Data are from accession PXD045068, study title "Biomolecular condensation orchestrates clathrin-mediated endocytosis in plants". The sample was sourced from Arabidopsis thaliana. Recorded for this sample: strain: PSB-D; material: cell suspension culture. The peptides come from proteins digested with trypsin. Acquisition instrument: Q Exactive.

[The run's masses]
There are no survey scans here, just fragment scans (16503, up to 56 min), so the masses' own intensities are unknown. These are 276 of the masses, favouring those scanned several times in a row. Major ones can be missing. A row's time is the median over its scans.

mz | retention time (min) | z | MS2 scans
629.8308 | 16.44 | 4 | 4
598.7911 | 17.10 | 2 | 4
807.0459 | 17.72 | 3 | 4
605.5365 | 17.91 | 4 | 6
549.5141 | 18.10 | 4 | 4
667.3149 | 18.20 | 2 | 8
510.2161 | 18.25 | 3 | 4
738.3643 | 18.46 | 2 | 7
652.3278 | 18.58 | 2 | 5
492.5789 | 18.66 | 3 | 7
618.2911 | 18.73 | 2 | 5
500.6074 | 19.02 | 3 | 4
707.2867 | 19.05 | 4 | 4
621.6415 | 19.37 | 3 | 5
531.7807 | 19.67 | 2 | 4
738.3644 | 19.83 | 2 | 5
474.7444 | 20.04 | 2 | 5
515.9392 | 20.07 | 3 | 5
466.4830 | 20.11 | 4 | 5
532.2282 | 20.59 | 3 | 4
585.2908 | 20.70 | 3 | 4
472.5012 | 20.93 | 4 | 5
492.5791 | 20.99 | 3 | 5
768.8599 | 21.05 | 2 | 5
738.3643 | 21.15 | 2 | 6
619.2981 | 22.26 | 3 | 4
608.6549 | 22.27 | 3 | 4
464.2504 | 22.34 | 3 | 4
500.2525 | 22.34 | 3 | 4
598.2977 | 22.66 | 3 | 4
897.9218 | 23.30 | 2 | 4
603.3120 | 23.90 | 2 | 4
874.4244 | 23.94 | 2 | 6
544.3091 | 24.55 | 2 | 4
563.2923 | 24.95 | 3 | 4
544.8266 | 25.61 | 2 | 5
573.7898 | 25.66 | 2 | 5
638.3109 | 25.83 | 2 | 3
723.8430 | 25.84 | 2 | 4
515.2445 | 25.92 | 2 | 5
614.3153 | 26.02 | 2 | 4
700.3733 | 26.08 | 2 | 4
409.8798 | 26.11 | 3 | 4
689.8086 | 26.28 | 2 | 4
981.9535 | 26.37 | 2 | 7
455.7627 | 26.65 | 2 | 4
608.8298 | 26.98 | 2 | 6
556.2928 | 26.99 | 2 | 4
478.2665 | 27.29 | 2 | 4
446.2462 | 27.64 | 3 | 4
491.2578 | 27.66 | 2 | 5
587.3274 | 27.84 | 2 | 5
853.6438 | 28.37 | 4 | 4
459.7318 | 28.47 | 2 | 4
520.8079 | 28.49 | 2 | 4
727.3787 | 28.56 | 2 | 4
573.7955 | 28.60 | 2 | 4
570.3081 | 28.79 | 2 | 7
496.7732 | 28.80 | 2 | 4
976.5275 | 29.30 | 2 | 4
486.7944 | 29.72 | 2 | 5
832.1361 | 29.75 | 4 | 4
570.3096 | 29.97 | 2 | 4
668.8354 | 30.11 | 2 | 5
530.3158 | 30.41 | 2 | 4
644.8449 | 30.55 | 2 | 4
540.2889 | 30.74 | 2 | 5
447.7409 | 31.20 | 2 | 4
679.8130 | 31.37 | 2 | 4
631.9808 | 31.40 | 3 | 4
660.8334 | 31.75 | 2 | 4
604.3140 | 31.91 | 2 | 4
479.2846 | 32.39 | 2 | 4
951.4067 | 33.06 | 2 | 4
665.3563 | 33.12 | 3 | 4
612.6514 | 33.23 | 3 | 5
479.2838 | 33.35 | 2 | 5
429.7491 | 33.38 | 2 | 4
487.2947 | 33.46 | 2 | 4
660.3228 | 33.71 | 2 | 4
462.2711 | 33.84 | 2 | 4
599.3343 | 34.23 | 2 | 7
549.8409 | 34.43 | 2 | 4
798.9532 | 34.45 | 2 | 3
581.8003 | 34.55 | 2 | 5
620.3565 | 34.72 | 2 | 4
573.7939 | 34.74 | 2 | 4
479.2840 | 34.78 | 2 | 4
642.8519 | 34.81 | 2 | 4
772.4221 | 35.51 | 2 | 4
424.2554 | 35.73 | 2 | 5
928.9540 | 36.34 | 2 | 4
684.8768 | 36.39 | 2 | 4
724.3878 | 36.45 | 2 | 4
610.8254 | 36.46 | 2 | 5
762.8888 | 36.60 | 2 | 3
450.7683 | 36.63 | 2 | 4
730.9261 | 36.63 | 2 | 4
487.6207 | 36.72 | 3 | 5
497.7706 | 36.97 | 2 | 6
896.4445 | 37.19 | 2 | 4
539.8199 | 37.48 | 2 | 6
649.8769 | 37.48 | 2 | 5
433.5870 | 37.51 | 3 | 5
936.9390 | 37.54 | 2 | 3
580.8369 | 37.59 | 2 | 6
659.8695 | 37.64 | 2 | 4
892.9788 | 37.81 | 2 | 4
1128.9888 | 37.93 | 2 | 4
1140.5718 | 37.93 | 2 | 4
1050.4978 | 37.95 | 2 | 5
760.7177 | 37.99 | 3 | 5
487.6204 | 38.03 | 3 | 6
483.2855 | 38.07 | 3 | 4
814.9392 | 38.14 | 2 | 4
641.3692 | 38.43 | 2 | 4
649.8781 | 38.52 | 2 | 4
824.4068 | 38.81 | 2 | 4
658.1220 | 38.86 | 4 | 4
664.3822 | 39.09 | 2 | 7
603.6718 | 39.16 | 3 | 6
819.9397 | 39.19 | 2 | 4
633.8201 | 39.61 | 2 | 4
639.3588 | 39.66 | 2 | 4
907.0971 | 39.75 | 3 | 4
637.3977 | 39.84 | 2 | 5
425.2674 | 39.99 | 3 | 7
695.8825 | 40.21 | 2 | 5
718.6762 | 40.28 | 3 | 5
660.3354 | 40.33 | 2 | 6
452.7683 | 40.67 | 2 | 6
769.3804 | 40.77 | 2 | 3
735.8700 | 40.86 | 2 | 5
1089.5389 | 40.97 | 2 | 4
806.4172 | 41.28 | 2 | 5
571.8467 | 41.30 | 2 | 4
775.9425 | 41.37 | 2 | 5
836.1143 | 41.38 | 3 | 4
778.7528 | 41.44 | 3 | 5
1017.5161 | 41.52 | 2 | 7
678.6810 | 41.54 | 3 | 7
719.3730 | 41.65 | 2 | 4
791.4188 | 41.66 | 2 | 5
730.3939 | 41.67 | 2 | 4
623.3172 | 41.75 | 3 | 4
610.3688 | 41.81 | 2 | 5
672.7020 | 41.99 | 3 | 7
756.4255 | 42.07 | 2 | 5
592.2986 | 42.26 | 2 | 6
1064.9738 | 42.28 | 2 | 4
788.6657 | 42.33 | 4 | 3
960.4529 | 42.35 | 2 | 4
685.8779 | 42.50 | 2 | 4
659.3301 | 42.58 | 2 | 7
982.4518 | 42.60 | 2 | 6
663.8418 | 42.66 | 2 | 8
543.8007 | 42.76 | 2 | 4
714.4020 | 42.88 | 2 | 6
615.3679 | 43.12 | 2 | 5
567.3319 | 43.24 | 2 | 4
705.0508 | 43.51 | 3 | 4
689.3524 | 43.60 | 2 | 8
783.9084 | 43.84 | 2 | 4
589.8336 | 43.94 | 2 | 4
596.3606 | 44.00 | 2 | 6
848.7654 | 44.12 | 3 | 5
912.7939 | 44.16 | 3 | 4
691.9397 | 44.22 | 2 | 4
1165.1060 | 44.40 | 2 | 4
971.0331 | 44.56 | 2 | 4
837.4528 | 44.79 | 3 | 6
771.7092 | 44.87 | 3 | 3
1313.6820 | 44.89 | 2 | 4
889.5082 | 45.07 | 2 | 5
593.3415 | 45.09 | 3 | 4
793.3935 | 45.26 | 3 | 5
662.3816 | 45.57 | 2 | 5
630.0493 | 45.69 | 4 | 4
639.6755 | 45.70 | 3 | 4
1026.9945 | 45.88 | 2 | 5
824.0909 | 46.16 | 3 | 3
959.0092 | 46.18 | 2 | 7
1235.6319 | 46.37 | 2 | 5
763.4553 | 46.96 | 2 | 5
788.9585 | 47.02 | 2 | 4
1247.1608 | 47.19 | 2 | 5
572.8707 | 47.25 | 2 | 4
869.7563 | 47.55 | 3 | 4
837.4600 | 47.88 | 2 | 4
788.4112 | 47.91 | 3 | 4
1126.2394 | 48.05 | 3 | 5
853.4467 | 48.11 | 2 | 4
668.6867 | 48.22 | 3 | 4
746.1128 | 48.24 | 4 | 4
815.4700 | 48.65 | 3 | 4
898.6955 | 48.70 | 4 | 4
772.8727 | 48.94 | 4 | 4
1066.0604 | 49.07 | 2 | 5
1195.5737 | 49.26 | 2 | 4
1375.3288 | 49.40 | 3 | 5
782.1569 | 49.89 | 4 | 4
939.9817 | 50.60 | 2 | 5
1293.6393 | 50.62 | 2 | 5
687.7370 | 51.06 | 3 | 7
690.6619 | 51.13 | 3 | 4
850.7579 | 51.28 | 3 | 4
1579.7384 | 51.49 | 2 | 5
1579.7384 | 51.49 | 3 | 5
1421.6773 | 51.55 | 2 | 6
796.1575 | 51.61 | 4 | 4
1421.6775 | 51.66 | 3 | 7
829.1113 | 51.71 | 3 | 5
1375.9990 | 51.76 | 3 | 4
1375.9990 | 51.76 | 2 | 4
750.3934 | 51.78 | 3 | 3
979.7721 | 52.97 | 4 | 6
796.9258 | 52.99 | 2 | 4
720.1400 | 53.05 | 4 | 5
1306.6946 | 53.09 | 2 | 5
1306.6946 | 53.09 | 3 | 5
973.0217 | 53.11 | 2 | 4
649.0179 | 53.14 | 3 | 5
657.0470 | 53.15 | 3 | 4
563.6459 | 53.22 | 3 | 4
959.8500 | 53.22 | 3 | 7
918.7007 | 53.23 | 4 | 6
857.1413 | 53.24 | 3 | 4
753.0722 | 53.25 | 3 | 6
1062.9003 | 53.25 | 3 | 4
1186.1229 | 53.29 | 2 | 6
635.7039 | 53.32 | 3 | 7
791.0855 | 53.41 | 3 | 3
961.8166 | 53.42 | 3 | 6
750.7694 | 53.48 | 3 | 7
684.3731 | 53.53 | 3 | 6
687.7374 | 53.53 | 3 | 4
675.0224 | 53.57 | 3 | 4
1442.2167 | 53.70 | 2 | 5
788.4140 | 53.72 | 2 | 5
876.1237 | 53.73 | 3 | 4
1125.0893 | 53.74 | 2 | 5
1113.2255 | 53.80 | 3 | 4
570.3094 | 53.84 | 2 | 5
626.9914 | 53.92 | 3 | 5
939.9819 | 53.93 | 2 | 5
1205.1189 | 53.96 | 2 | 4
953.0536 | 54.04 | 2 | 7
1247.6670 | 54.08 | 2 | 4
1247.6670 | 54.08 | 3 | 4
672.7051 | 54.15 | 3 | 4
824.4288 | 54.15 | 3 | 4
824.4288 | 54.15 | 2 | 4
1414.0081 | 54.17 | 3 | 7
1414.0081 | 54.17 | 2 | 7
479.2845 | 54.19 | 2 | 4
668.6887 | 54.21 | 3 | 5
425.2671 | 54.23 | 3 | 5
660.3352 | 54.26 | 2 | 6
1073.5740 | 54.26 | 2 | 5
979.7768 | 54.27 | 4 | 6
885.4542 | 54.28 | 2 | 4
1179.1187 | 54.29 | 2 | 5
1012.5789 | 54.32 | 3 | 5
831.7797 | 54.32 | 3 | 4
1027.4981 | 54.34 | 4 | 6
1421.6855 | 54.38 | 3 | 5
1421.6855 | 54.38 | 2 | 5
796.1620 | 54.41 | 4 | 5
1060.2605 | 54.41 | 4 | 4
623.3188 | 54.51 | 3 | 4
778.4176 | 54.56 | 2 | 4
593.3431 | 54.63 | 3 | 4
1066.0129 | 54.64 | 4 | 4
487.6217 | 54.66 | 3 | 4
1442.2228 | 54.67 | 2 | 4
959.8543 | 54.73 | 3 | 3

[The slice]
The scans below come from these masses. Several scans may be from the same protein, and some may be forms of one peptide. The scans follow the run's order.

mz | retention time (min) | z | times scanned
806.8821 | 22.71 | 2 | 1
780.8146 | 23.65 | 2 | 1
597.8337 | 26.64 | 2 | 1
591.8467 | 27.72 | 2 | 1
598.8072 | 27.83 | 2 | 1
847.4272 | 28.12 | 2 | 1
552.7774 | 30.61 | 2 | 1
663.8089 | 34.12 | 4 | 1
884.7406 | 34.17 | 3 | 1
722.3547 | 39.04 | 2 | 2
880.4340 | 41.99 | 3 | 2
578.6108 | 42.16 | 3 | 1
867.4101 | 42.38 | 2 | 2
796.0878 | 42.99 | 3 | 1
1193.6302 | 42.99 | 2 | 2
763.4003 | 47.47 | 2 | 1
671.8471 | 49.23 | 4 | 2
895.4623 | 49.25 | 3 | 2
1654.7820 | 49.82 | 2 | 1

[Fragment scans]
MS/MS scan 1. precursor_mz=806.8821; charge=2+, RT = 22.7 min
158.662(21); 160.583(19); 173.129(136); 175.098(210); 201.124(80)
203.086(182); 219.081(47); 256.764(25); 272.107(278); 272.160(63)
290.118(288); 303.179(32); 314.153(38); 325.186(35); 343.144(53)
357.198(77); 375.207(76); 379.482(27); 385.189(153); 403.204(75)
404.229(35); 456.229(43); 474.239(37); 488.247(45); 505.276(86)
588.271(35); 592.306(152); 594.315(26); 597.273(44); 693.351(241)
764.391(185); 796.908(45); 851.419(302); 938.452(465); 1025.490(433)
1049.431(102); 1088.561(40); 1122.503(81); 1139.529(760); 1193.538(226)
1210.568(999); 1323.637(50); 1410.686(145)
Sequence: AMSIANSSSATSTTQR (99%)
Source protein: non-specific serine/threonine protein kinase (Q8RY37)
What each peak is: int. SI-28 (173.129), int. SI (201.124), b2 (203.086), int. MS (219.081), b3-18 (272.107), int. SIA (272.160), b3 (290.118), y2 (303.179), a4 (375.207), b4-18 (385.189), b4 (403.204), y3 (404.229), b5-18 (456.229), b5 (474.239), y4-17 (488.247), y4 (505.276), y5 (592.306), y12-17(2+) (597.273), y6 (693.351), y7 (764.391), y8 (851.419), y9 (938.452), y10 (1025.490), y11-17 (1122.503), y11 (1139.529), y12-17 (1193.538), y12 (1210.568), y13 (1323.637), y14 (1410.686)

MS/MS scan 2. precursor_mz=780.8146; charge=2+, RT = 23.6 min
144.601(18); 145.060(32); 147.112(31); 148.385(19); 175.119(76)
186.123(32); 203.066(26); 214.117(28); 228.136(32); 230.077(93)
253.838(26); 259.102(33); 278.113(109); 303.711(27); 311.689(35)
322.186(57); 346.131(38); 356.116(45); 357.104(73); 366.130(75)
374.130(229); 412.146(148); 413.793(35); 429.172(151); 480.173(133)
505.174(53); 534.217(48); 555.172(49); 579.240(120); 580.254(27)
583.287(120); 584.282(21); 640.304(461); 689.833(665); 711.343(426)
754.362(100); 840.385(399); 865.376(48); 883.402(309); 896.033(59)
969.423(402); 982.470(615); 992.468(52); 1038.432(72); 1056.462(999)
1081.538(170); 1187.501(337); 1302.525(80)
Sequence: GSNDMSEEAGSSSFR (99%)
Source protein: non-specific serine/threonine protein kinase (Q8RY37)
What each peak is: b2 (145.060), y1 (175.119), int. ND (230.077), b3 (259.102), y2 (322.186), b4-18 (356.116), b4-17 (357.104), b4 (374.130), b5 (505.174), y5 (583.287), y6 (640.304), y7 (711.343), y8 (840.385), y9 (969.423), y10 (1056.462), y11 (1187.501), y12 (1302.525)

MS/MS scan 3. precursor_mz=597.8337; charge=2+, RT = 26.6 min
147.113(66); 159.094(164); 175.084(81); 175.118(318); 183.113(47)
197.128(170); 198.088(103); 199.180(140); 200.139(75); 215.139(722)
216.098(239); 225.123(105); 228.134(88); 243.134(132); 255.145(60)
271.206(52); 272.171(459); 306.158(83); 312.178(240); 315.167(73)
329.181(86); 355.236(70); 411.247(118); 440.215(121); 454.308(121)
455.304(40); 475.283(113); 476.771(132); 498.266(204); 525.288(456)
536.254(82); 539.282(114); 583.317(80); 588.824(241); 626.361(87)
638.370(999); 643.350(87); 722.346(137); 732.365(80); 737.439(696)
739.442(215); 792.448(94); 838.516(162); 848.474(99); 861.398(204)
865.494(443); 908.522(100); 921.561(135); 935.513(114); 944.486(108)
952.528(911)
Sequence: ELSQVLNVHR (99%)
Source protein: non-specific serine/threonine protein kinase (Q8RY37)
What each peak is: y1 (175.118), int. SQ-18 (198.088), int. QV-28 (200.139), a2 (215.139), int. SQ (216.098), b2-18 (225.123), int. QV (228.134), b2 (243.134), y2 (312.178), int. SQV (315.167), int. LSQ (329.181), y3 (411.247), b4-18 (440.215), y8(2+) (476.771), y4 (525.288), b5-18 (539.282), precursor-18(2+) (588.824), y5 (638.370), y6 (737.439), y7-17 (848.474), y7 (865.494), y8-17 (935.513), y8 (952.528)
Further peaks fit a co-eluting peptide: LLQVLKPEPR/2 at m/z 596.87, with y2 (272.171), b3 (355.236), y4 (498.266), y5 (626.361), y6 (739.442), y7 (838.516)

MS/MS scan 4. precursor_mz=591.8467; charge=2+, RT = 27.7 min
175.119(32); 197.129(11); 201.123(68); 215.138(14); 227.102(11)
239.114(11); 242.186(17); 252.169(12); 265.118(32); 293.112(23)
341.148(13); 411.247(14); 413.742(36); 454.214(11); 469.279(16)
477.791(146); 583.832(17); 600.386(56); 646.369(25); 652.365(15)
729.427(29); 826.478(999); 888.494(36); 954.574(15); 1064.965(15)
Sequence: DLKPENVLVR (99%)
Source protein: non-specific serine/threonine protein kinase (Q8RY37) (or a close relative)
What each peak is: y1 (175.119), a2 (201.123), int. PE (227.102), int. LK (242.186), int. PEN (341.148), y7(2+) (413.742), y8-17(2+) (469.279), y8(2+) (477.791), y5 (600.386), int. PENVLV (652.365), y6 (729.427), y7 (826.478), y8 (954.574)

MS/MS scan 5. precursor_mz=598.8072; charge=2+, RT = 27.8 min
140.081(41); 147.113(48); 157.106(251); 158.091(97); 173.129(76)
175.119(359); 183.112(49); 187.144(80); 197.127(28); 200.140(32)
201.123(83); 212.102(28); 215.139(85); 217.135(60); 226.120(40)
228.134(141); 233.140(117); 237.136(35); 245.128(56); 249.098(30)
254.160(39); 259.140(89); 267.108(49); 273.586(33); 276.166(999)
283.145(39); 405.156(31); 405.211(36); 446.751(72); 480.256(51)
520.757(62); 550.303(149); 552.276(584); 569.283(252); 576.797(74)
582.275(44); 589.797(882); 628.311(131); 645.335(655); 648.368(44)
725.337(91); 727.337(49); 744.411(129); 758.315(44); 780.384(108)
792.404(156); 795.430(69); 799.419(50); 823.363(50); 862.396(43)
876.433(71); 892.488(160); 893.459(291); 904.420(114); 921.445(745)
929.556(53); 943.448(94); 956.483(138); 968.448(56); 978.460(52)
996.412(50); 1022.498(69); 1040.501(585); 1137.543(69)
Sequence: RPYLDFETR (99%)
Source protein: non-specific serine/threonine protein kinase (Q8RY37)
What each peak is: y1-17 (158.091), y1 (175.119), b2-17 (237.136), b2 (254.160), y2-17 (259.140), y2 (276.166), y3 (405.211), y8(2+) (520.757), y4 (552.276), precursor-18(2+) (589.797), b5-17 (628.311), b5 (645.335), y6 (780.384), b6 (792.404), b7-17 (904.420), b7 (921.445), y7 (943.448), b8 (1022.498), y8 (1040.501)

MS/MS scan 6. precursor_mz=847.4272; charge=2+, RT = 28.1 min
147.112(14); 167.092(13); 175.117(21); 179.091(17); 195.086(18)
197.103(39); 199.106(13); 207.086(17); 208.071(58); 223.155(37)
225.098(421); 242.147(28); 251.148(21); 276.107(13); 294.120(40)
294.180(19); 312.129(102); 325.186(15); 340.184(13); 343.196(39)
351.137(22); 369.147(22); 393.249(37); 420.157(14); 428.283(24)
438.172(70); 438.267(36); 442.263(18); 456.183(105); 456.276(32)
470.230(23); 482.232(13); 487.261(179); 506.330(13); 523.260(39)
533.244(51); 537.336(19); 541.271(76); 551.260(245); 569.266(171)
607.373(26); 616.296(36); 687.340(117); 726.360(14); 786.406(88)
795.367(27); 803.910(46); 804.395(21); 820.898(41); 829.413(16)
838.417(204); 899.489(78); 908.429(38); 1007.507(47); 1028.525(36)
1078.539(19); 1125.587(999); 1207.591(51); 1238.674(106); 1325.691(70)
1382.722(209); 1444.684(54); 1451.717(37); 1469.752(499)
Sequence: SHSGSLPELVAEPNTR (99%)
Source protein: non-specific serine/threonine protein kinase (Q8RY37)
What each peak is: y1 (175.117), a2 (197.103), b2-18 (207.086), b2 (225.098), b3-18 (294.120), b3 (312.129), int. LPE (340.184), b4-18 (351.137), b4 (369.147), b5-18 (438.172), b5 (456.183), y4-17 (470.230), y4 (487.261), a6 (541.271), b6-18 (551.260), b6 (569.266), y5 (616.296), y6 (687.340), y7 (786.406), b8 (795.367), y15(2+) (803.910), precursor-18(2+) (838.417), y8 (899.489), b9 (908.429), b10 (1007.507), y9 (1028.525), b11 (1078.539), y10 (1125.587), b12 (1207.591), y11 (1238.674), y12 (1325.691), y13 (1382.722), y14 (1469.752)

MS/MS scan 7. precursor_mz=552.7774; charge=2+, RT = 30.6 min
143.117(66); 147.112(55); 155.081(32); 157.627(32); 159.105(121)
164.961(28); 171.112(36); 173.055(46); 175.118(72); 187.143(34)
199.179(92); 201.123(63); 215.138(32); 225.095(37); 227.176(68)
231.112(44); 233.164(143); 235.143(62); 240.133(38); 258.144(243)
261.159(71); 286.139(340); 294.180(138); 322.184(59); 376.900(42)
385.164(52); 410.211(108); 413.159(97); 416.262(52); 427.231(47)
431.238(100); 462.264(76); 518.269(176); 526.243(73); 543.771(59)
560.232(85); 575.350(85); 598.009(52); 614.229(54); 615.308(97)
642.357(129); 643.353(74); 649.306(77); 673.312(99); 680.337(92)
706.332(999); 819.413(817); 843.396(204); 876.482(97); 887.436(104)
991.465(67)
Sequence: DGILGMSHFK (99%)
Source protein: non-specific serine/threonine protein kinase (Q8RY37)
What each peak is: int. GI-28 (143.117), y1 (147.112), int. GI (171.112), b2 (173.055), int. IL-28 (199.179), int. SH (225.095), int. IL (227.176), a3 (258.144), b3 (286.139), y2 (294.180), y7(2+) (410.211), int. GMSH (413.159), y3 (431.238), y4 (518.269), precursor-18(2+) (543.771), y5 (649.306), y6 (706.332), y7 (819.413)

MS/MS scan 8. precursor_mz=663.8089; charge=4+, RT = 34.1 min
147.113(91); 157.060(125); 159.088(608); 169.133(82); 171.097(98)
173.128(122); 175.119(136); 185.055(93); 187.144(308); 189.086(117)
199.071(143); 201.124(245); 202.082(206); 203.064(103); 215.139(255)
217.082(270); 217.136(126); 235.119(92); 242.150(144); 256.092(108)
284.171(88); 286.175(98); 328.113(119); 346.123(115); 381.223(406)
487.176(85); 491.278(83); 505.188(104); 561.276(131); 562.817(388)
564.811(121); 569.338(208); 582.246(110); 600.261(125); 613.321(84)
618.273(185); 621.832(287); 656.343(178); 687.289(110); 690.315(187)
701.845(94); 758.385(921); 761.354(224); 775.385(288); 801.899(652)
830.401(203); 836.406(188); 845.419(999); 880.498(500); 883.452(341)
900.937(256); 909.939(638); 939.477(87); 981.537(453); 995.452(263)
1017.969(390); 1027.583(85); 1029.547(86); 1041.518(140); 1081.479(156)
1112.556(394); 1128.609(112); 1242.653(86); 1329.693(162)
Sequence: ASDSSGLSEESSWSNFTGSLNKPHK (99%)
Source protein: non-specific serine/threonine protein kinase (Q8RY37)
What each peak is: y1 (147.113), int. LS-28 (173.128), int. SD-18 (185.055), int. SE-28 (189.086), int. SE-18 (199.071), int. LS (201.124), int. SN (202.082), int. SD (203.064), int. SE (217.082), int. PH (235.119), b3-18 (256.092), y2 (284.171), int. SEE-18 (328.113), int. SEE (346.123), y3 (381.223), b6-18 (487.176), y9(2+) (491.278), b6 (505.188), y10(2+) (564.811), b7-18 (600.261), y11-17(2+) (613.321), b7 (618.273), y11(2+) (621.832), y12-18(2+) (656.343), b8-18 (687.289), y13(2+) (758.385), y14(2+) (801.899), y15-18(2+) (836.406), y15(2+) (845.419), y8 (880.498), y16-18(2+) (900.937), y16(2+) (909.939), y9 (981.537), y18(2+) (1017.969), y10 (1128.609), y11 (1242.653), y12 (1329.693)

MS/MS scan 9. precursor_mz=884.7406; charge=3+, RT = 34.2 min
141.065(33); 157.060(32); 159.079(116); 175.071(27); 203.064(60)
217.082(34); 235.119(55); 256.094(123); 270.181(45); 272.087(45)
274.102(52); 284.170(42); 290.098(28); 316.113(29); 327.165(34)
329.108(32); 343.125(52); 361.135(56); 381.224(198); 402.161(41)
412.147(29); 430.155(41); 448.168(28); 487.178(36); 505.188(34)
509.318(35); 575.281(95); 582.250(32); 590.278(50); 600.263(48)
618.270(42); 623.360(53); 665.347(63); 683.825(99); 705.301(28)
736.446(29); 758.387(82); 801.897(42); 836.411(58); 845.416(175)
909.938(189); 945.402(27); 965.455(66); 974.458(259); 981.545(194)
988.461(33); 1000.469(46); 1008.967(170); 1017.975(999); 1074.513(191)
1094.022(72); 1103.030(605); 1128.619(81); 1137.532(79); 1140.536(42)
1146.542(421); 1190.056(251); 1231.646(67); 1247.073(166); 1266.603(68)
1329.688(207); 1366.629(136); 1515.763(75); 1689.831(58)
Same neutral mass as scan 8, at another charge and at about the same time. Recurring here: that scan's y9, y10, y12, y13(2+), y14(2+), y15(2+), y16(2+) and y18(2+).
Sequence: ASDSSGLSEESSWSNFTGSLNKPHK (99%)
Source protein: non-specific serine/threonine protein kinase (Q8RY37)
What each peak is: b2-18 (141.065), int. SS-18 (157.060), int. SS (175.071), int. SD (203.064), int. SE (217.082), int. PH (235.119), b3-18 (256.094), int. SDS-18 (272.087), b3 (274.102), y2 (284.170), int. SDS (290.098), b4-18 (343.125), b4 (361.135), y3 (381.224), b5-18 (430.155), b5 (448.168), b6-18 (487.178), b6 (505.188), y4 (509.318), a7 (590.278), b7-18 (600.263), b7 (618.270), y5 (623.360), y12(2+) (665.347), b8 (705.301), y6 (736.446), y13(2+) (758.387), y14(2+) (801.897), y15-18(2+) (836.411), y15(2+) (845.416), y16(2+) (909.938), y17-18(2+) (965.455), y17(2+) (974.458), y9 (981.545), y18-18(2+) (1008.967), y18(2+) (1017.975), y19(2+) (1074.513), y20-18(2+) (1094.022), y20(2+) (1103.030), y10 (1128.619), y21-18(2+) (1137.532), y21(2+) (1146.542), y22(2+) (1190.056), y12 (1329.688), y13 (1515.763), y15 (1689.831)

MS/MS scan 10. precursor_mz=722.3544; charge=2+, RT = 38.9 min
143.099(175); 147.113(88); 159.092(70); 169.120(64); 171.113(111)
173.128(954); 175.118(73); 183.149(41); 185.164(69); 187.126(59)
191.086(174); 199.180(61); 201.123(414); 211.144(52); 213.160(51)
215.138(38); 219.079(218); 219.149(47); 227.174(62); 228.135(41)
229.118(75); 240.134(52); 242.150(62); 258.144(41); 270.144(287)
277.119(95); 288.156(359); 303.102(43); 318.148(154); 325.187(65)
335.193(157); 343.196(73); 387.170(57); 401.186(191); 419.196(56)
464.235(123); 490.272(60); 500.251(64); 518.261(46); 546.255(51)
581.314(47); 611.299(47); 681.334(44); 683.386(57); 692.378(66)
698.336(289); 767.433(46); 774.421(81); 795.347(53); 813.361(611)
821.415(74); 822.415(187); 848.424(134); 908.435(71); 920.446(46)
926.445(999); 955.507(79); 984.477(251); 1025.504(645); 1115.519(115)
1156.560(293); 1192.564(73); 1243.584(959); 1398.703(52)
Sequence: SISMVLDSFESTK (99%)
Source protein: non-specific serine/threonine protein kinase (Q8RY37)
What each peak is: y1 (147.113), a2 (173.128), int. VL-28 (185.164), int. SM-28 (191.086), b2 (201.123), int. VL (213.160), int. SM (219.079), int. LD (229.118), b3-18 (270.144), int. FE (277.119), b3 (288.156), int. SMV (318.148), y3 (335.193), b4-18 (401.186), b4 (419.196), y4 (464.235), a5 (490.272), b5-18 (500.251), b5 (518.261), y5 (611.299), y6 (698.336), y7-18 (795.347), y7 (813.361), y8-18 (908.435), y8 (926.445), y9 (1025.504), y10 (1156.560), y11 (1243.584)
Further peaks fit a co-eluting peptide: IGSAMYELFQER/2 at m/z 722.35, with b2 (171.113), y1 (175.118), b3 (258.144), y6 (821.415), y7 (984.477), y8 (1115.519)

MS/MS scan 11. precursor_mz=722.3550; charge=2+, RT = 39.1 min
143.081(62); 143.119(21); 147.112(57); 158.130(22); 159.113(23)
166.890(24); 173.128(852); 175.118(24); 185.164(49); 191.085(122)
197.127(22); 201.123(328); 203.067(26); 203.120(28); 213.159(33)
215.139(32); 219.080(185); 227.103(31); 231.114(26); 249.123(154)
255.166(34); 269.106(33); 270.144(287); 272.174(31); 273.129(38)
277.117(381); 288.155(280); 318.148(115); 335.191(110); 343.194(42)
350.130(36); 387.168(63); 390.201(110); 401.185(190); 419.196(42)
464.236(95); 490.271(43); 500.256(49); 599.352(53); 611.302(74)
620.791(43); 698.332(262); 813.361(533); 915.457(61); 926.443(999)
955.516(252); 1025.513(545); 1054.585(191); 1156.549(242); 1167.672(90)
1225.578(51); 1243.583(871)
The same precursor as scan 10 and at about the same time. The peaks in common include that scan's y4, y5, y6, y7, y8, y9, y10 and y11.
Sequence: SISMVLDSFESTK (99%)
Source protein: non-specific serine/threonine protein kinase (Q8RY37)
What each peak is: y1 (147.112), a2 (173.128), int. VL-28 (185.164), int. SM-28 (191.085), b2 (201.123), int. DS (203.067), int. MV-28 (203.120), int. VL (213.159), int. SM (219.080), int. MV (231.114), int. FE-28 (249.123), b3-18 (270.144), int. FE (277.117), b3 (288.155), int. SMV (318.148), y3 (335.191), b4-18 (401.185), b4 (419.196), y4 (464.236), b5-18 (500.256), y5 (611.302), y6 (698.332), y7 (813.361), y8 (926.443), y9 (1025.513), y10 (1156.549), y11-18 (1225.578), y11 (1243.583)

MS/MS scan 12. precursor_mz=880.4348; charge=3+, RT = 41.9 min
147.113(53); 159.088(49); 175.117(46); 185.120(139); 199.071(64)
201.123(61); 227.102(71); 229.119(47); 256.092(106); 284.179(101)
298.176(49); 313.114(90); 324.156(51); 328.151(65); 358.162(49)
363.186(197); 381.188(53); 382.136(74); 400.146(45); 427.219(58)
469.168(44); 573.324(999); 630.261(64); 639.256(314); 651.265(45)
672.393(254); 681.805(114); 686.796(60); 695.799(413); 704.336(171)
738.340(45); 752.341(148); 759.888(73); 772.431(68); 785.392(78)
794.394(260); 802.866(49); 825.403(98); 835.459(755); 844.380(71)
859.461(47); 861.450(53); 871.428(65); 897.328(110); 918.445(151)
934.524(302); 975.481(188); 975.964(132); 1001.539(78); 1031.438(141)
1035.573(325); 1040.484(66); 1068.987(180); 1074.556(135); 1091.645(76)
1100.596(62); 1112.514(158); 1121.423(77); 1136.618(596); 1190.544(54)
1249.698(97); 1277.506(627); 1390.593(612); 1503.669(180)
Sequence: GVSHPPEPDDMDLITTVYVPISEK (99%)
Source protein: non-specific serine/threonine protein kinase (Q8RY37)
What each peak is: y1 (147.113), int. TV (201.123), int. PE (227.102), int. DL (229.119), int. PIS (298.176), int. PPE (324.156), y3 (363.186), b4 (381.188), int. PISE (427.219), y5 (573.324), b12-18(2+) (630.261), b12(2+) (639.256), int. PPEPDD (651.265), y6 (672.393), b13-18(2+) (686.796), b13(2+) (695.799), b7 (704.336), b14(2+) (752.341), b15(2+) (802.866), y7 (835.459), b16-18(2+) (844.380), y8 (934.524), b10 (1031.438), y9 (1035.573), y10 (1136.618), y11 (1249.698), b12 (1277.506), b13 (1390.593), b14 (1503.669)

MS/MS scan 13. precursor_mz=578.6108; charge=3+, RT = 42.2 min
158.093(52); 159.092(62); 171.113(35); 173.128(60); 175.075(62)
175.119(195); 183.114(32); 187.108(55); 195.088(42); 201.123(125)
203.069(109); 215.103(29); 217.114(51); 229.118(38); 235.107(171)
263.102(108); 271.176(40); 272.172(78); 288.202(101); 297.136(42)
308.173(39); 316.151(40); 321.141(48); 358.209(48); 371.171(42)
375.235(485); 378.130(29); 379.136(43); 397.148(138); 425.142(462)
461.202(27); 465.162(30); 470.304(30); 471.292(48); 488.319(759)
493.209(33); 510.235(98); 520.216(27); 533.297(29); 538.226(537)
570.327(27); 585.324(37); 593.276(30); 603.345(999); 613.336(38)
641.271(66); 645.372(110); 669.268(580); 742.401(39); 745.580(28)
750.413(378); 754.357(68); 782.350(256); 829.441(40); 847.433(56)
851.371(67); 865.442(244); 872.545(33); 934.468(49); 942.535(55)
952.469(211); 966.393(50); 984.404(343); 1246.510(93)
Sequence: DDGHIMLSDFDLSLR (99%)
Source protein: non-specific serine/threonine protein kinase (Q8RY37) (or a close relative)
What each peak is: y1-17 (158.093), int. LS-28 (173.128), y1 (175.119), int. LS-18 (183.114), int. GH (195.088), int. LS (201.123), a2 (203.069), int. DL (229.118), int. DF-28 (235.107), int. DF (263.102), y2-17 (271.176), y2 (288.202), int. GHI (308.173), int. LSD (316.151), y3-17 (358.209), y3 (375.235), int. DFD (378.130), a4 (397.148), b4 (425.142), int. SDFD (465.162), y4-18 (470.304), y4-17 (471.292), y4 (488.319), b5-18 (520.216), b5 (538.226), y5 (603.345), a6 (641.271), b6 (669.268), y6 (750.413), a7 (754.357), b7 (782.350), y7-18 (847.433), b8-18 (851.371), y7 (865.442), y8-18 (934.468), y8 (952.469), b9-18 (966.393), b9 (984.404), b11 (1246.510)

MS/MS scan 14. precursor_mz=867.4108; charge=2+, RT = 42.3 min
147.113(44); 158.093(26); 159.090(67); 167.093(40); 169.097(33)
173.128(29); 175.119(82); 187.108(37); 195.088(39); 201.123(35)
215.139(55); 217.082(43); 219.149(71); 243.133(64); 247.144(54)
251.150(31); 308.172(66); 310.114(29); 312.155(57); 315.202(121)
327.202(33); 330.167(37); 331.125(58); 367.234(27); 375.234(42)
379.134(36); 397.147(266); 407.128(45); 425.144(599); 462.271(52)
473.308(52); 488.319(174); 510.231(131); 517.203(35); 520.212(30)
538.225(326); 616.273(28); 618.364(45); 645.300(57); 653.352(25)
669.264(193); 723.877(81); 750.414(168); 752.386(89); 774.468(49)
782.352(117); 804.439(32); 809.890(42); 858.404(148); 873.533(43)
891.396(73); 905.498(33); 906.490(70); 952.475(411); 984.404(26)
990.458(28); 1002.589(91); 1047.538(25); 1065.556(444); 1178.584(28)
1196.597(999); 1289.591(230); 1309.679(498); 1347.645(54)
Same neutral mass as scan 13, in a different charge state and at about the same time. Recurring here: scan 13's b6, b7, b9, y1, y3, y4, y6 and y8.
Sequence: DDGHIMLSDFDLSLR (99%)
Source protein: non-specific serine/threonine protein kinase (Q8RY37) (or a close relative)
What each peak is: y1-17 (158.093), int. GH-28 (167.093), int. LS-28 (173.128), y1 (175.119), int. GH (195.088), int. LS (201.123), int. HI (251.150), int. GHI (308.172), int. DGH (310.114), y3 (375.234), a4 (397.147), b4-18 (407.128), b4 (425.144), y4 (488.319), a5 (510.231), b5-18 (520.212), b5 (538.225), b6 (669.264), y12(2+) (723.877), y6 (750.414), y13(2+) (752.386), b7 (782.352), y14(2+) (809.890), precursor-18(2+) (858.404), y8 (952.475), b9 (984.404), y9-18 (1047.538), y9 (1065.556), y10-18 (1178.584), y10 (1196.597), y11 (1309.679)
Further peaks fit a co-eluting peptide: LESLPAMVGGVWSDDR/2 at m/z 866.42, with b2 (243.133), b3 (330.167), y8 (891.396), y9 (990.458), y12 (1289.591)

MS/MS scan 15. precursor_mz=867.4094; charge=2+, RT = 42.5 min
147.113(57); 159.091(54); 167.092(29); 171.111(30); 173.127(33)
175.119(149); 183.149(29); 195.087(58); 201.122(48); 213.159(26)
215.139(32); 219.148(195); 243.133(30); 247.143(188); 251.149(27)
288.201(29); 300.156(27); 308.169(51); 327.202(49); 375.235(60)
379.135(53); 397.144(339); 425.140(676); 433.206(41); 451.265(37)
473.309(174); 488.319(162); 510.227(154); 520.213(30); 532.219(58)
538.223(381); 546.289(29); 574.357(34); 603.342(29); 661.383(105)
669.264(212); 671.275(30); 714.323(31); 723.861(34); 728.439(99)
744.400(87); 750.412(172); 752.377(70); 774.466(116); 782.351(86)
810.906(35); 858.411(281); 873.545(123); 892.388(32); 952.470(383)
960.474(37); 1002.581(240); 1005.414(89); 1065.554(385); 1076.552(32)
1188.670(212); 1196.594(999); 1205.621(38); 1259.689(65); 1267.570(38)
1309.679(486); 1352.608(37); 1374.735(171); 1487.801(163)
Same precursor as scan 14 and at about the same time. Shared peaks include that scan's y3, y4, y6, y8, y9, y10, y11 and y13(2+).
Sequence: DDGHIMLSDFDLSLR (99%)
Source protein: non-specific serine/threonine protein kinase (Q8RY37) (or a close relative)
What each peak is: int. GH-28 (167.092), int. LS-28 (173.127), y1 (175.119), int. GH (195.087), int. LS (201.122), int. HI (251.149), y2 (288.201), int. GHI (308.169), y3 (375.235), a4 (397.144), b4 (425.140), y4 (488.319), a5 (510.227), b5-18 (520.213), b5 (538.223), y5 (603.342), b6 (669.264), y6 (750.412), y13(2+) (752.377), b7 (782.351), precursor-18(2+) (858.411), y8 (952.470), y9 (1065.554), y10 (1196.594), y11 (1309.679)

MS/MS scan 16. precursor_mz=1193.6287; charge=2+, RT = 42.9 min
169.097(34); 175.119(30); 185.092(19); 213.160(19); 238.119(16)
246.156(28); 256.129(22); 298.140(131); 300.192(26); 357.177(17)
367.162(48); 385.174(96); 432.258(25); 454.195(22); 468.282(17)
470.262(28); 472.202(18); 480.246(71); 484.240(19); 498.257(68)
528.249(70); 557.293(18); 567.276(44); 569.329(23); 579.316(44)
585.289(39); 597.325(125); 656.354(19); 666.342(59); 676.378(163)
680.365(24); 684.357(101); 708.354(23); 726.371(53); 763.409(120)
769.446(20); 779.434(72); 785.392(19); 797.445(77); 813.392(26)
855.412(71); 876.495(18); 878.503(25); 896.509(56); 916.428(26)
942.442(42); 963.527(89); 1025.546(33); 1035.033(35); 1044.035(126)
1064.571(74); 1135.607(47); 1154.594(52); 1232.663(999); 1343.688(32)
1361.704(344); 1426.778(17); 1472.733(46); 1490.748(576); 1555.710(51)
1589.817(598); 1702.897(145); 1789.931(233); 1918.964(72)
Sequence: VLSPAESIVEEPATSLSPFSVAR (99%)
Source protein: non-specific serine/threonine protein kinase (Q8RY37)
What each peak is: int. PA (169.097), y1 (175.119), int. SP (185.092), b2 (213.160), int. SPA-18 (238.119), y2 (246.156), int. SPA (256.129), int. PAE (298.140), b3 (300.192), int. PATS (357.177), int. SPAE (385.174), y4 (432.258), b5 (468.282), int. PATSL (470.262), int. PAESI (498.257), int. PATSLS (557.293), a6 (569.329), b6 (597.325), b7-18 (666.342), y6 (676.378), b7 (684.357), y7 (763.409), a8 (769.446), b8-18 (779.434), b8 (797.445), y8 (876.495), b9-18 (878.503), b9 (896.509), y9 (963.527), b10 (1025.546), y20-18(2+) (1035.033), y20(2+) (1044.035), y10 (1064.571), y11 (1135.607), b11 (1154.594), y12 (1232.663), y13-18 (1343.688), y13 (1361.704), y14-18 (1472.733), y14 (1490.748), y15 (1589.817), y16 (1702.897), y17 (1789.931), y18 (1918.964)

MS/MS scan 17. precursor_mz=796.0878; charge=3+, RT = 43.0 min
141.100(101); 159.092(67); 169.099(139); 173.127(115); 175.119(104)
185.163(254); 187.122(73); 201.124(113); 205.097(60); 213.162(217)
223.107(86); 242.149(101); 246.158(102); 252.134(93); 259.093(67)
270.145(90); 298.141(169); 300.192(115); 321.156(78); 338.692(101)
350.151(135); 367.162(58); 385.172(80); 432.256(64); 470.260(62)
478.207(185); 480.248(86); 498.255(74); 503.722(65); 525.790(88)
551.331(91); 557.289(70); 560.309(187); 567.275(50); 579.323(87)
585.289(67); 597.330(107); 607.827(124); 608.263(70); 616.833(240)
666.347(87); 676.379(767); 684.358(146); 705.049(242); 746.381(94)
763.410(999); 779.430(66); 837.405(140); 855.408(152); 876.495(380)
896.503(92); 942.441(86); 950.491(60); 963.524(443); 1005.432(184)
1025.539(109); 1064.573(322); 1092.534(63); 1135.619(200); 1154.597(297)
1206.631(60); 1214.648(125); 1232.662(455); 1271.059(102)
The same neutral mass as scan 16, in a different charge state and at about the same time. Shared peaks include scan 16's y4, y6, y7, y8, y9, y10, y11 and y12.
Sequence: VLSPAESIVEEPATSLSPFSVAR (99%)
Source protein: non-specific serine/threonine protein kinase (Q8RY37)
What each peak is: int. PA-28 (141.100), int. PA (169.099), int. LS-28 (173.127), y1 (175.119), a2 (185.163), int. LS (201.124), b2 (213.162), y2 (246.158), int. PAT-18 (252.134), int. EE (259.093), int. PAT (270.145), int. PAE (298.141), b3 (300.192), y6(2+) (338.692), int. SPAE (385.172), y4 (432.256), int. PATSL (470.260), int. PAESI (498.255), y5 (579.323), b6 (597.330), y12-18(2+) (607.827), y12(2+) (616.833), b7-18 (666.347), y6 (676.379), b7 (684.358), y7-17 (746.381), y7 (763.410), b8-18 (779.430), y8 (876.495), b9 (896.503), y9 (963.524), b10 (1025.539), y10 (1064.573), y11 (1135.619), b11 (1154.597), y12-18 (1214.648), y12 (1232.662)

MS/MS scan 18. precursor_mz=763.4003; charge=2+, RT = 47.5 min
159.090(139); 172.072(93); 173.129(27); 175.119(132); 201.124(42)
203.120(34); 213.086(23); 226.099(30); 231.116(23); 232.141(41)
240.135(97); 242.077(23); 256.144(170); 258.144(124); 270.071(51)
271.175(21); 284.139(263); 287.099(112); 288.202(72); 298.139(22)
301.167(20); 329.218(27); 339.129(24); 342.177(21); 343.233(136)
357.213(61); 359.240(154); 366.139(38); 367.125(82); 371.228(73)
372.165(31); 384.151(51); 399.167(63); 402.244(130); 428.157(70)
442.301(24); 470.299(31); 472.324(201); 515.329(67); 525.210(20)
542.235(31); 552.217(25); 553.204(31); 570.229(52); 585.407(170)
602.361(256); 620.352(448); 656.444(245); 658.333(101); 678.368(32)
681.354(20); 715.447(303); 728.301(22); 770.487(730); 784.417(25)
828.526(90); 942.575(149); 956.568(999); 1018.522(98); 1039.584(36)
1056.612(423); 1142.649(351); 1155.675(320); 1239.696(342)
Sequence: GNDPWWNAILAIR (99%)
Source protein: non-specific serine/threonine protein kinase (Q8RY37)
What each peak is: immonium W (159.090), b2 (172.072), y1 (175.119), int. DP (213.086), int. PW-28 (256.144), b3-17 (270.071), y2-17 (271.175), int. PW (284.139), b3 (287.099), y2 (288.202), y3 (359.240), b4-18 (366.139), b4-17 (367.125), int. WNA (372.165), b4 (384.151), int. DPW (399.167), y4 (472.324), a5 (542.235), b5-18 (552.217), b5-17 (553.204), b5 (570.229), y5 (585.407), y10(2+) (620.352), y6 (656.444), y7 (770.487), y8 (956.568), y9 (1142.649), y10 (1239.696)
Further peaks fit a co-eluting peptide: LSGLVNNLISIGLGR/2 at m/z 763.45, with b2 (201.124), y2 (232.141), b3 (258.144), b4 (371.228), y4 (402.244), b5 (470.299), y5 (515.329), y6 (602.361), y7 (715.447), y8 (828.526), y9 (942.575), y10 (1056.612)

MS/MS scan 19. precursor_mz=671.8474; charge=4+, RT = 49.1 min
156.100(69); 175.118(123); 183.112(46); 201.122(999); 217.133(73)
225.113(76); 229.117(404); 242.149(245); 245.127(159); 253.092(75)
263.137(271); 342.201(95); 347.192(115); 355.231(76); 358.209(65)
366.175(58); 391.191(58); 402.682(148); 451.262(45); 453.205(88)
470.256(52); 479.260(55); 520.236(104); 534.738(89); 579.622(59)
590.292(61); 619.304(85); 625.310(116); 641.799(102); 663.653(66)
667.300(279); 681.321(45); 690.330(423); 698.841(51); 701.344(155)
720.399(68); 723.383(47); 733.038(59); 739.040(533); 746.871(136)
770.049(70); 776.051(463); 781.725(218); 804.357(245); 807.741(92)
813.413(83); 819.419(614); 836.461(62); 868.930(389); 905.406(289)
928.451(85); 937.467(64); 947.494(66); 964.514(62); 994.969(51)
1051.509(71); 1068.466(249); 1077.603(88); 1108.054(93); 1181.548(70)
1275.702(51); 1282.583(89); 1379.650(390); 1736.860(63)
Sequence: DILQLLDHPFLPTLYTHFETDR (99%)
Source protein: non-specific serine/threonine protein kinase (Q8RY37)
What each peak is: y1 (175.118), a2 (201.122), int. PF-28 (217.133), b2 (229.117), int. LQ (242.149), int. PF (245.127), int. DH (253.092), b3 (342.201), int. ILQ (355.231), int. PFL (358.209), int. LDH (366.175), y3 (391.191), y6(2+) (402.682), y7(2+) (453.205), b4 (470.256), int. LLDH (479.260), y4 (520.236), y8(2+) (534.738), y14(3+) (579.622), y15(3+) (625.310), y10(2+) (641.799), y16(3+) (663.653), y5 (667.300), y11-18(2+) (681.321), y11(2+) (690.330), y17(3+) (701.344), y18(3+) (739.040), y12(2+) (746.871), y19(3+) (781.725), y6 (804.357), y20(3+) (819.419), y14(2+) (868.930), y7 (905.406), y15-18(2+) (928.451), y15(2+) (937.467), y16(2+) (994.969), y17(2+) (1051.509), y8 (1068.466), y18(2+) (1108.054), y9 (1181.548), y11 (1379.650), y14 (1736.860)

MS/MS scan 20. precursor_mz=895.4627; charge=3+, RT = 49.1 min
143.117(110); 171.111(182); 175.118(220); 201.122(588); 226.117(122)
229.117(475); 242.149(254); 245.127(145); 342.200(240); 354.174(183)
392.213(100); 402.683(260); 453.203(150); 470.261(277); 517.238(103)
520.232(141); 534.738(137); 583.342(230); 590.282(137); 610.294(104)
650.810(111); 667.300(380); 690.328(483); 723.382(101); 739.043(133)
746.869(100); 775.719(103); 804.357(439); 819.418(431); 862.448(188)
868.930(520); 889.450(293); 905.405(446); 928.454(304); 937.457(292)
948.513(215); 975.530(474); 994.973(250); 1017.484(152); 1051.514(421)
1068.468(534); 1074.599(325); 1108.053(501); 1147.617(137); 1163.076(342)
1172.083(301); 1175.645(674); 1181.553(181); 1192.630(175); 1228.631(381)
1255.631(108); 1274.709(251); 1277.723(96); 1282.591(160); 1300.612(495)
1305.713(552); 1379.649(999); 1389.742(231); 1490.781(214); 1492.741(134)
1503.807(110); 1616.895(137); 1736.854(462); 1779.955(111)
Same neutral mass as scan 19, at another charge and at about the same time. Recurring here: scan 19's y12(2+), y14, y14(2+), y15(2+), y16(2+), y17(2+), y18(2+) and y20(3+).
Sequence: DILQLLDHPFLPTLYTHFETDR (99%)
Source protein: non-specific serine/threonine protein kinase (Q8RY37)
What each peak is: y1 (175.118), a2 (201.122), b2 (229.117), int. LQ (242.149), int. PF (245.127), b3 (342.200), y6(2+) (402.683), y7(2+) (453.203), b4 (470.261), y4 (520.232), y8(2+) (534.738), b5 (583.342), y5 (667.300), y11(2+) (690.328), y12(2+) (746.869), y6 (804.357), y20(3+) (819.418), y14(2+) (868.930), precursor-18(3+) (889.450), y7 (905.405), y15-18(2+) (928.454), y15(2+) (937.457), b8 (948.513), y16(2+) (994.973), y17(2+) (1051.514), y8 (1068.468), y18(2+) (1108.053), y19-18(2+) (1163.076), y19(2+) (1172.083), y9 (1181.553), b10 (1192.630), y20(2+) (1228.631), b21(2+) (1255.631), a11 (1277.723), y10 (1282.591), b11 (1305.713), y11 (1379.649), y12 (1492.741), b13 (1503.807), b14 (1616.895), y14 (1736.854), b15 (1779.955)

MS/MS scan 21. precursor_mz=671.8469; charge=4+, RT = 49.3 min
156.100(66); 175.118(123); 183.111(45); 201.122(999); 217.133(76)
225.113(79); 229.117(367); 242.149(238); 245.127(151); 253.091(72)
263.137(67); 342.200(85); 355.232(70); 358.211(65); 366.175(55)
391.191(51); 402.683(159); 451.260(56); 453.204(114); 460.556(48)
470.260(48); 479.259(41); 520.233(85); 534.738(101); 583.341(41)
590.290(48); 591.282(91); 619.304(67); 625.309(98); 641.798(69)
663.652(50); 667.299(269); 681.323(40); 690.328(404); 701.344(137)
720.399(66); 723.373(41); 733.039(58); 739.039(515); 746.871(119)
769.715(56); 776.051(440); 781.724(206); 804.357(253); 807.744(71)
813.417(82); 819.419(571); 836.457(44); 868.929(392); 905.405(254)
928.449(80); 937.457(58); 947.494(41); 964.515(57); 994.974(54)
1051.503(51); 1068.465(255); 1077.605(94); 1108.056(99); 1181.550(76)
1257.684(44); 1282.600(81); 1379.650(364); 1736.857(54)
Same precursor as scan 19 and at about the same time. Shared peaks include that scan's y15(3+), y16(2+), y16(3+), y17(3+), y18(2+), y18(3+), y19(3+) and y20(3+).
Sequence: DILQLLDHPFLPTLYTHFETDR (99%)
Source protein: non-specific serine/threonine protein kinase (Q8RY37)
What each peak is: y1 (175.118), a2 (201.122), int. PF-28 (217.133), b2 (229.117), int. LQ (242.149), int. PF (245.127), int. DH (253.091), b3 (342.200), int. ILQ (355.232), int. PFL (358.211), int. LDH (366.175), y3 (391.191), y6(2+) (402.683), y7(2+) (453.204), y11(3+) (460.556), b4 (470.260), int. LLDH (479.259), y4 (520.233), y8(2+) (534.738), b5 (583.341), y9(2+) (591.282), y15(3+) (625.309), y10(2+) (641.798), y16(3+) (663.652), y5 (667.299), y11-18(2+) (681.323), y11(2+) (690.328), y17(3+) (701.344), y18(3+) (739.039), y12(2+) (746.871), y19(3+) (781.724), y6 (804.357), y20(3+) (819.419), y14(2+) (868.929), y7 (905.405), y15-18(2+) (928.449), y15(2+) (937.457), y16(2+) (994.974), y8 (1068.465), y18(2+) (1108.056), y9 (1181.550), y10 (1282.600), y11 (1379.650), y14 (1736.857)

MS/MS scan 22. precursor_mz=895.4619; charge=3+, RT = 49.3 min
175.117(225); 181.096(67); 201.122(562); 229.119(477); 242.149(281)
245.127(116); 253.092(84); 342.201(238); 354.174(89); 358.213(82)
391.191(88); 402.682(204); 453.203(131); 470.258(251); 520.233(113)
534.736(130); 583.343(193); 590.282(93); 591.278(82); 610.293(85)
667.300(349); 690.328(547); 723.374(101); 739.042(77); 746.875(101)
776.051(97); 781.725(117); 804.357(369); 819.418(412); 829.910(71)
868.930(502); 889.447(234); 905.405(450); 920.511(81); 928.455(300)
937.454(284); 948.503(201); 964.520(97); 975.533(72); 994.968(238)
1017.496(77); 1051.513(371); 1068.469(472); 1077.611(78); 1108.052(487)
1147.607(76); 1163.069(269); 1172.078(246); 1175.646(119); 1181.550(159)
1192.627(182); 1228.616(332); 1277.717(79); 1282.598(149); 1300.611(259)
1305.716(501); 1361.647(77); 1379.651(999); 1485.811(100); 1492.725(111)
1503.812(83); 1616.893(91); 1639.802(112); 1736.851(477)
The same precursor as scan 20 and at about the same time. Shared peaks include that scan's y14(2+), y15(2+), y16(2+), y17(2+), y18(2+), y19(2+), y20(2+) and y20(3+).
Sequence: DILQLLDHPFLPTLYTHFETDR (99%)
Source protein: non-specific serine/threonine protein kinase (Q8RY37)
What each peak is: y1 (175.117), a2 (201.122), b2 (229.119), int. LQ (242.149), int. PF (245.127), int. DH (253.092), b3 (342.201), int. PFL (358.213), y3 (391.191), y6(2+) (402.682), y7(2+) (453.203), b4 (470.258), y4 (520.233), y8(2+) (534.736), b5 (583.343), y9(2+) (591.278), y5 (667.300), y11(2+) (690.328), y12(2+) (746.875), y19(3+) (781.725), y6 (804.357), y20(3+) (819.418), y14(2+) (868.930), precursor-18(3+) (889.447), y7 (905.405), a8 (920.511), y15-18(2+) (928.455), y15(2+) (937.454), b8 (948.503), y16(2+) (994.968), y17(2+) (1051.513), y8 (1068.469), y18(2+) (1108.052), y19-18(2+) (1163.069), y19(2+) (1172.078), y9 (1181.550), b10 (1192.627), y20(2+) (1228.616), a11 (1277.717), y10 (1282.598), b11 (1305.716), y11-18 (1361.647), y11 (1379.651), b13-18 (1485.811), y12 (1492.725), b13 (1503.812), b14 (1616.893), y13 (1639.802), y14 (1736.851)

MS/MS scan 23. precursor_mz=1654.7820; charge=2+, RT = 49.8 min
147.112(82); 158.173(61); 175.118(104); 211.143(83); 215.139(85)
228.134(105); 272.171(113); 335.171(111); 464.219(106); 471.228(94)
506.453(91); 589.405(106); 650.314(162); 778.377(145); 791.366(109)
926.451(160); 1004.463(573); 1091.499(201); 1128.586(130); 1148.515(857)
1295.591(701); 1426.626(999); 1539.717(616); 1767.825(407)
Sequence: no peptide assigned

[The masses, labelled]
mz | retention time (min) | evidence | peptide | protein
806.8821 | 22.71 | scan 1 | AMSIANSSSATSTTQR | non-specific serine/threonine protein kinase (Q8RY37)
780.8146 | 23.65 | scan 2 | GSNDMSEEAGSSSFR | non-specific serine/threonine protein kinase (Q8RY37)
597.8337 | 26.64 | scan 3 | ELSQVLNVHR | non-specific serine/threonine protein kinase (Q8RY37)
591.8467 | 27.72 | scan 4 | DLKPENVLVR | non-specific serine/threonine protein kinase (Q8RY37) (or a close relative)
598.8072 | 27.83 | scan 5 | RPYLDFETR | non-specific serine/threonine protein kinase (Q8RY37)
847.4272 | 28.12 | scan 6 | SHSGSLPELVAEPNTR | non-specific serine/threonine protein kinase (Q8RY37)
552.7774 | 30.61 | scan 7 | DGILGMSHFK | non-specific serine/threonine protein kinase (Q8RY37)
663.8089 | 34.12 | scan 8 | ASDSSGLSEESSWSNFTGSLNKPHK | non-specific serine/threonine protein kinase (Q8RY37)
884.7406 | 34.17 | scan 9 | ASDSSGLSEESSWSNFTGSLNKPHK | non-specific serine/threonine protein kinase (Q8RY37)
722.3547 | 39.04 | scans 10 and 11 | SISMVLDSFESTK | non-specific serine/threonine protein kinase (Q8RY37)
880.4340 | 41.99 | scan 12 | GVSHPPEPDDMDLITTVYVPISEK | non-specific serine/threonine protein kinase (Q8RY37)
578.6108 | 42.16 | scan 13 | DDGHIMLSDFDLSLR | non-specific serine/threonine protein kinase (Q8RY37) (or a close relative)
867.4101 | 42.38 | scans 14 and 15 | DDGHIMLSDFDLSLR | non-specific serine/threonine protein kinase (Q8RY37) (or a close relative)
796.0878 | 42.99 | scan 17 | VLSPAESIVEEPATSLSPFSVAR | non-specific serine/threonine protein kinase (Q8RY37)
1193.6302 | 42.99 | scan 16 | VLSPAESIVEEPATSLSPFSVAR | non-specific serine/threonine protein kinase (Q8RY37)
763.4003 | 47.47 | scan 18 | GNDPWWNAILAIR | non-specific serine/threonine protein kinase (Q8RY37)
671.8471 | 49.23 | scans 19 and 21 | DILQLLDHPFLPTLYTHFETDR | non-specific serine/threonine protein kinase (Q8RY37)
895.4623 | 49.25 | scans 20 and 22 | DILQLLDHPFLPTLYTHFETDR | non-specific serine/threonine protein kinase (Q8RY37)
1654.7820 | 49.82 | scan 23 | unassigned | -

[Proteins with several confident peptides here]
- Scans 1, 2, 3, 4, 5, 6, 7, 8, 9, 10, 11, 12, 13, 14, 15, 16, 17, 18, 19, 20, 21 and 22: 14 peptides of non-specific serine/threonine protein kinase (Q8RY37). These scans cover residues 26-34, 66-75, 126-164, 200-222, 267-282, 297-309, 315-352, 355-364, 413-434, 488-512 and 578-593 of its 765 residues. 2 of the peptides could also come from a close relative.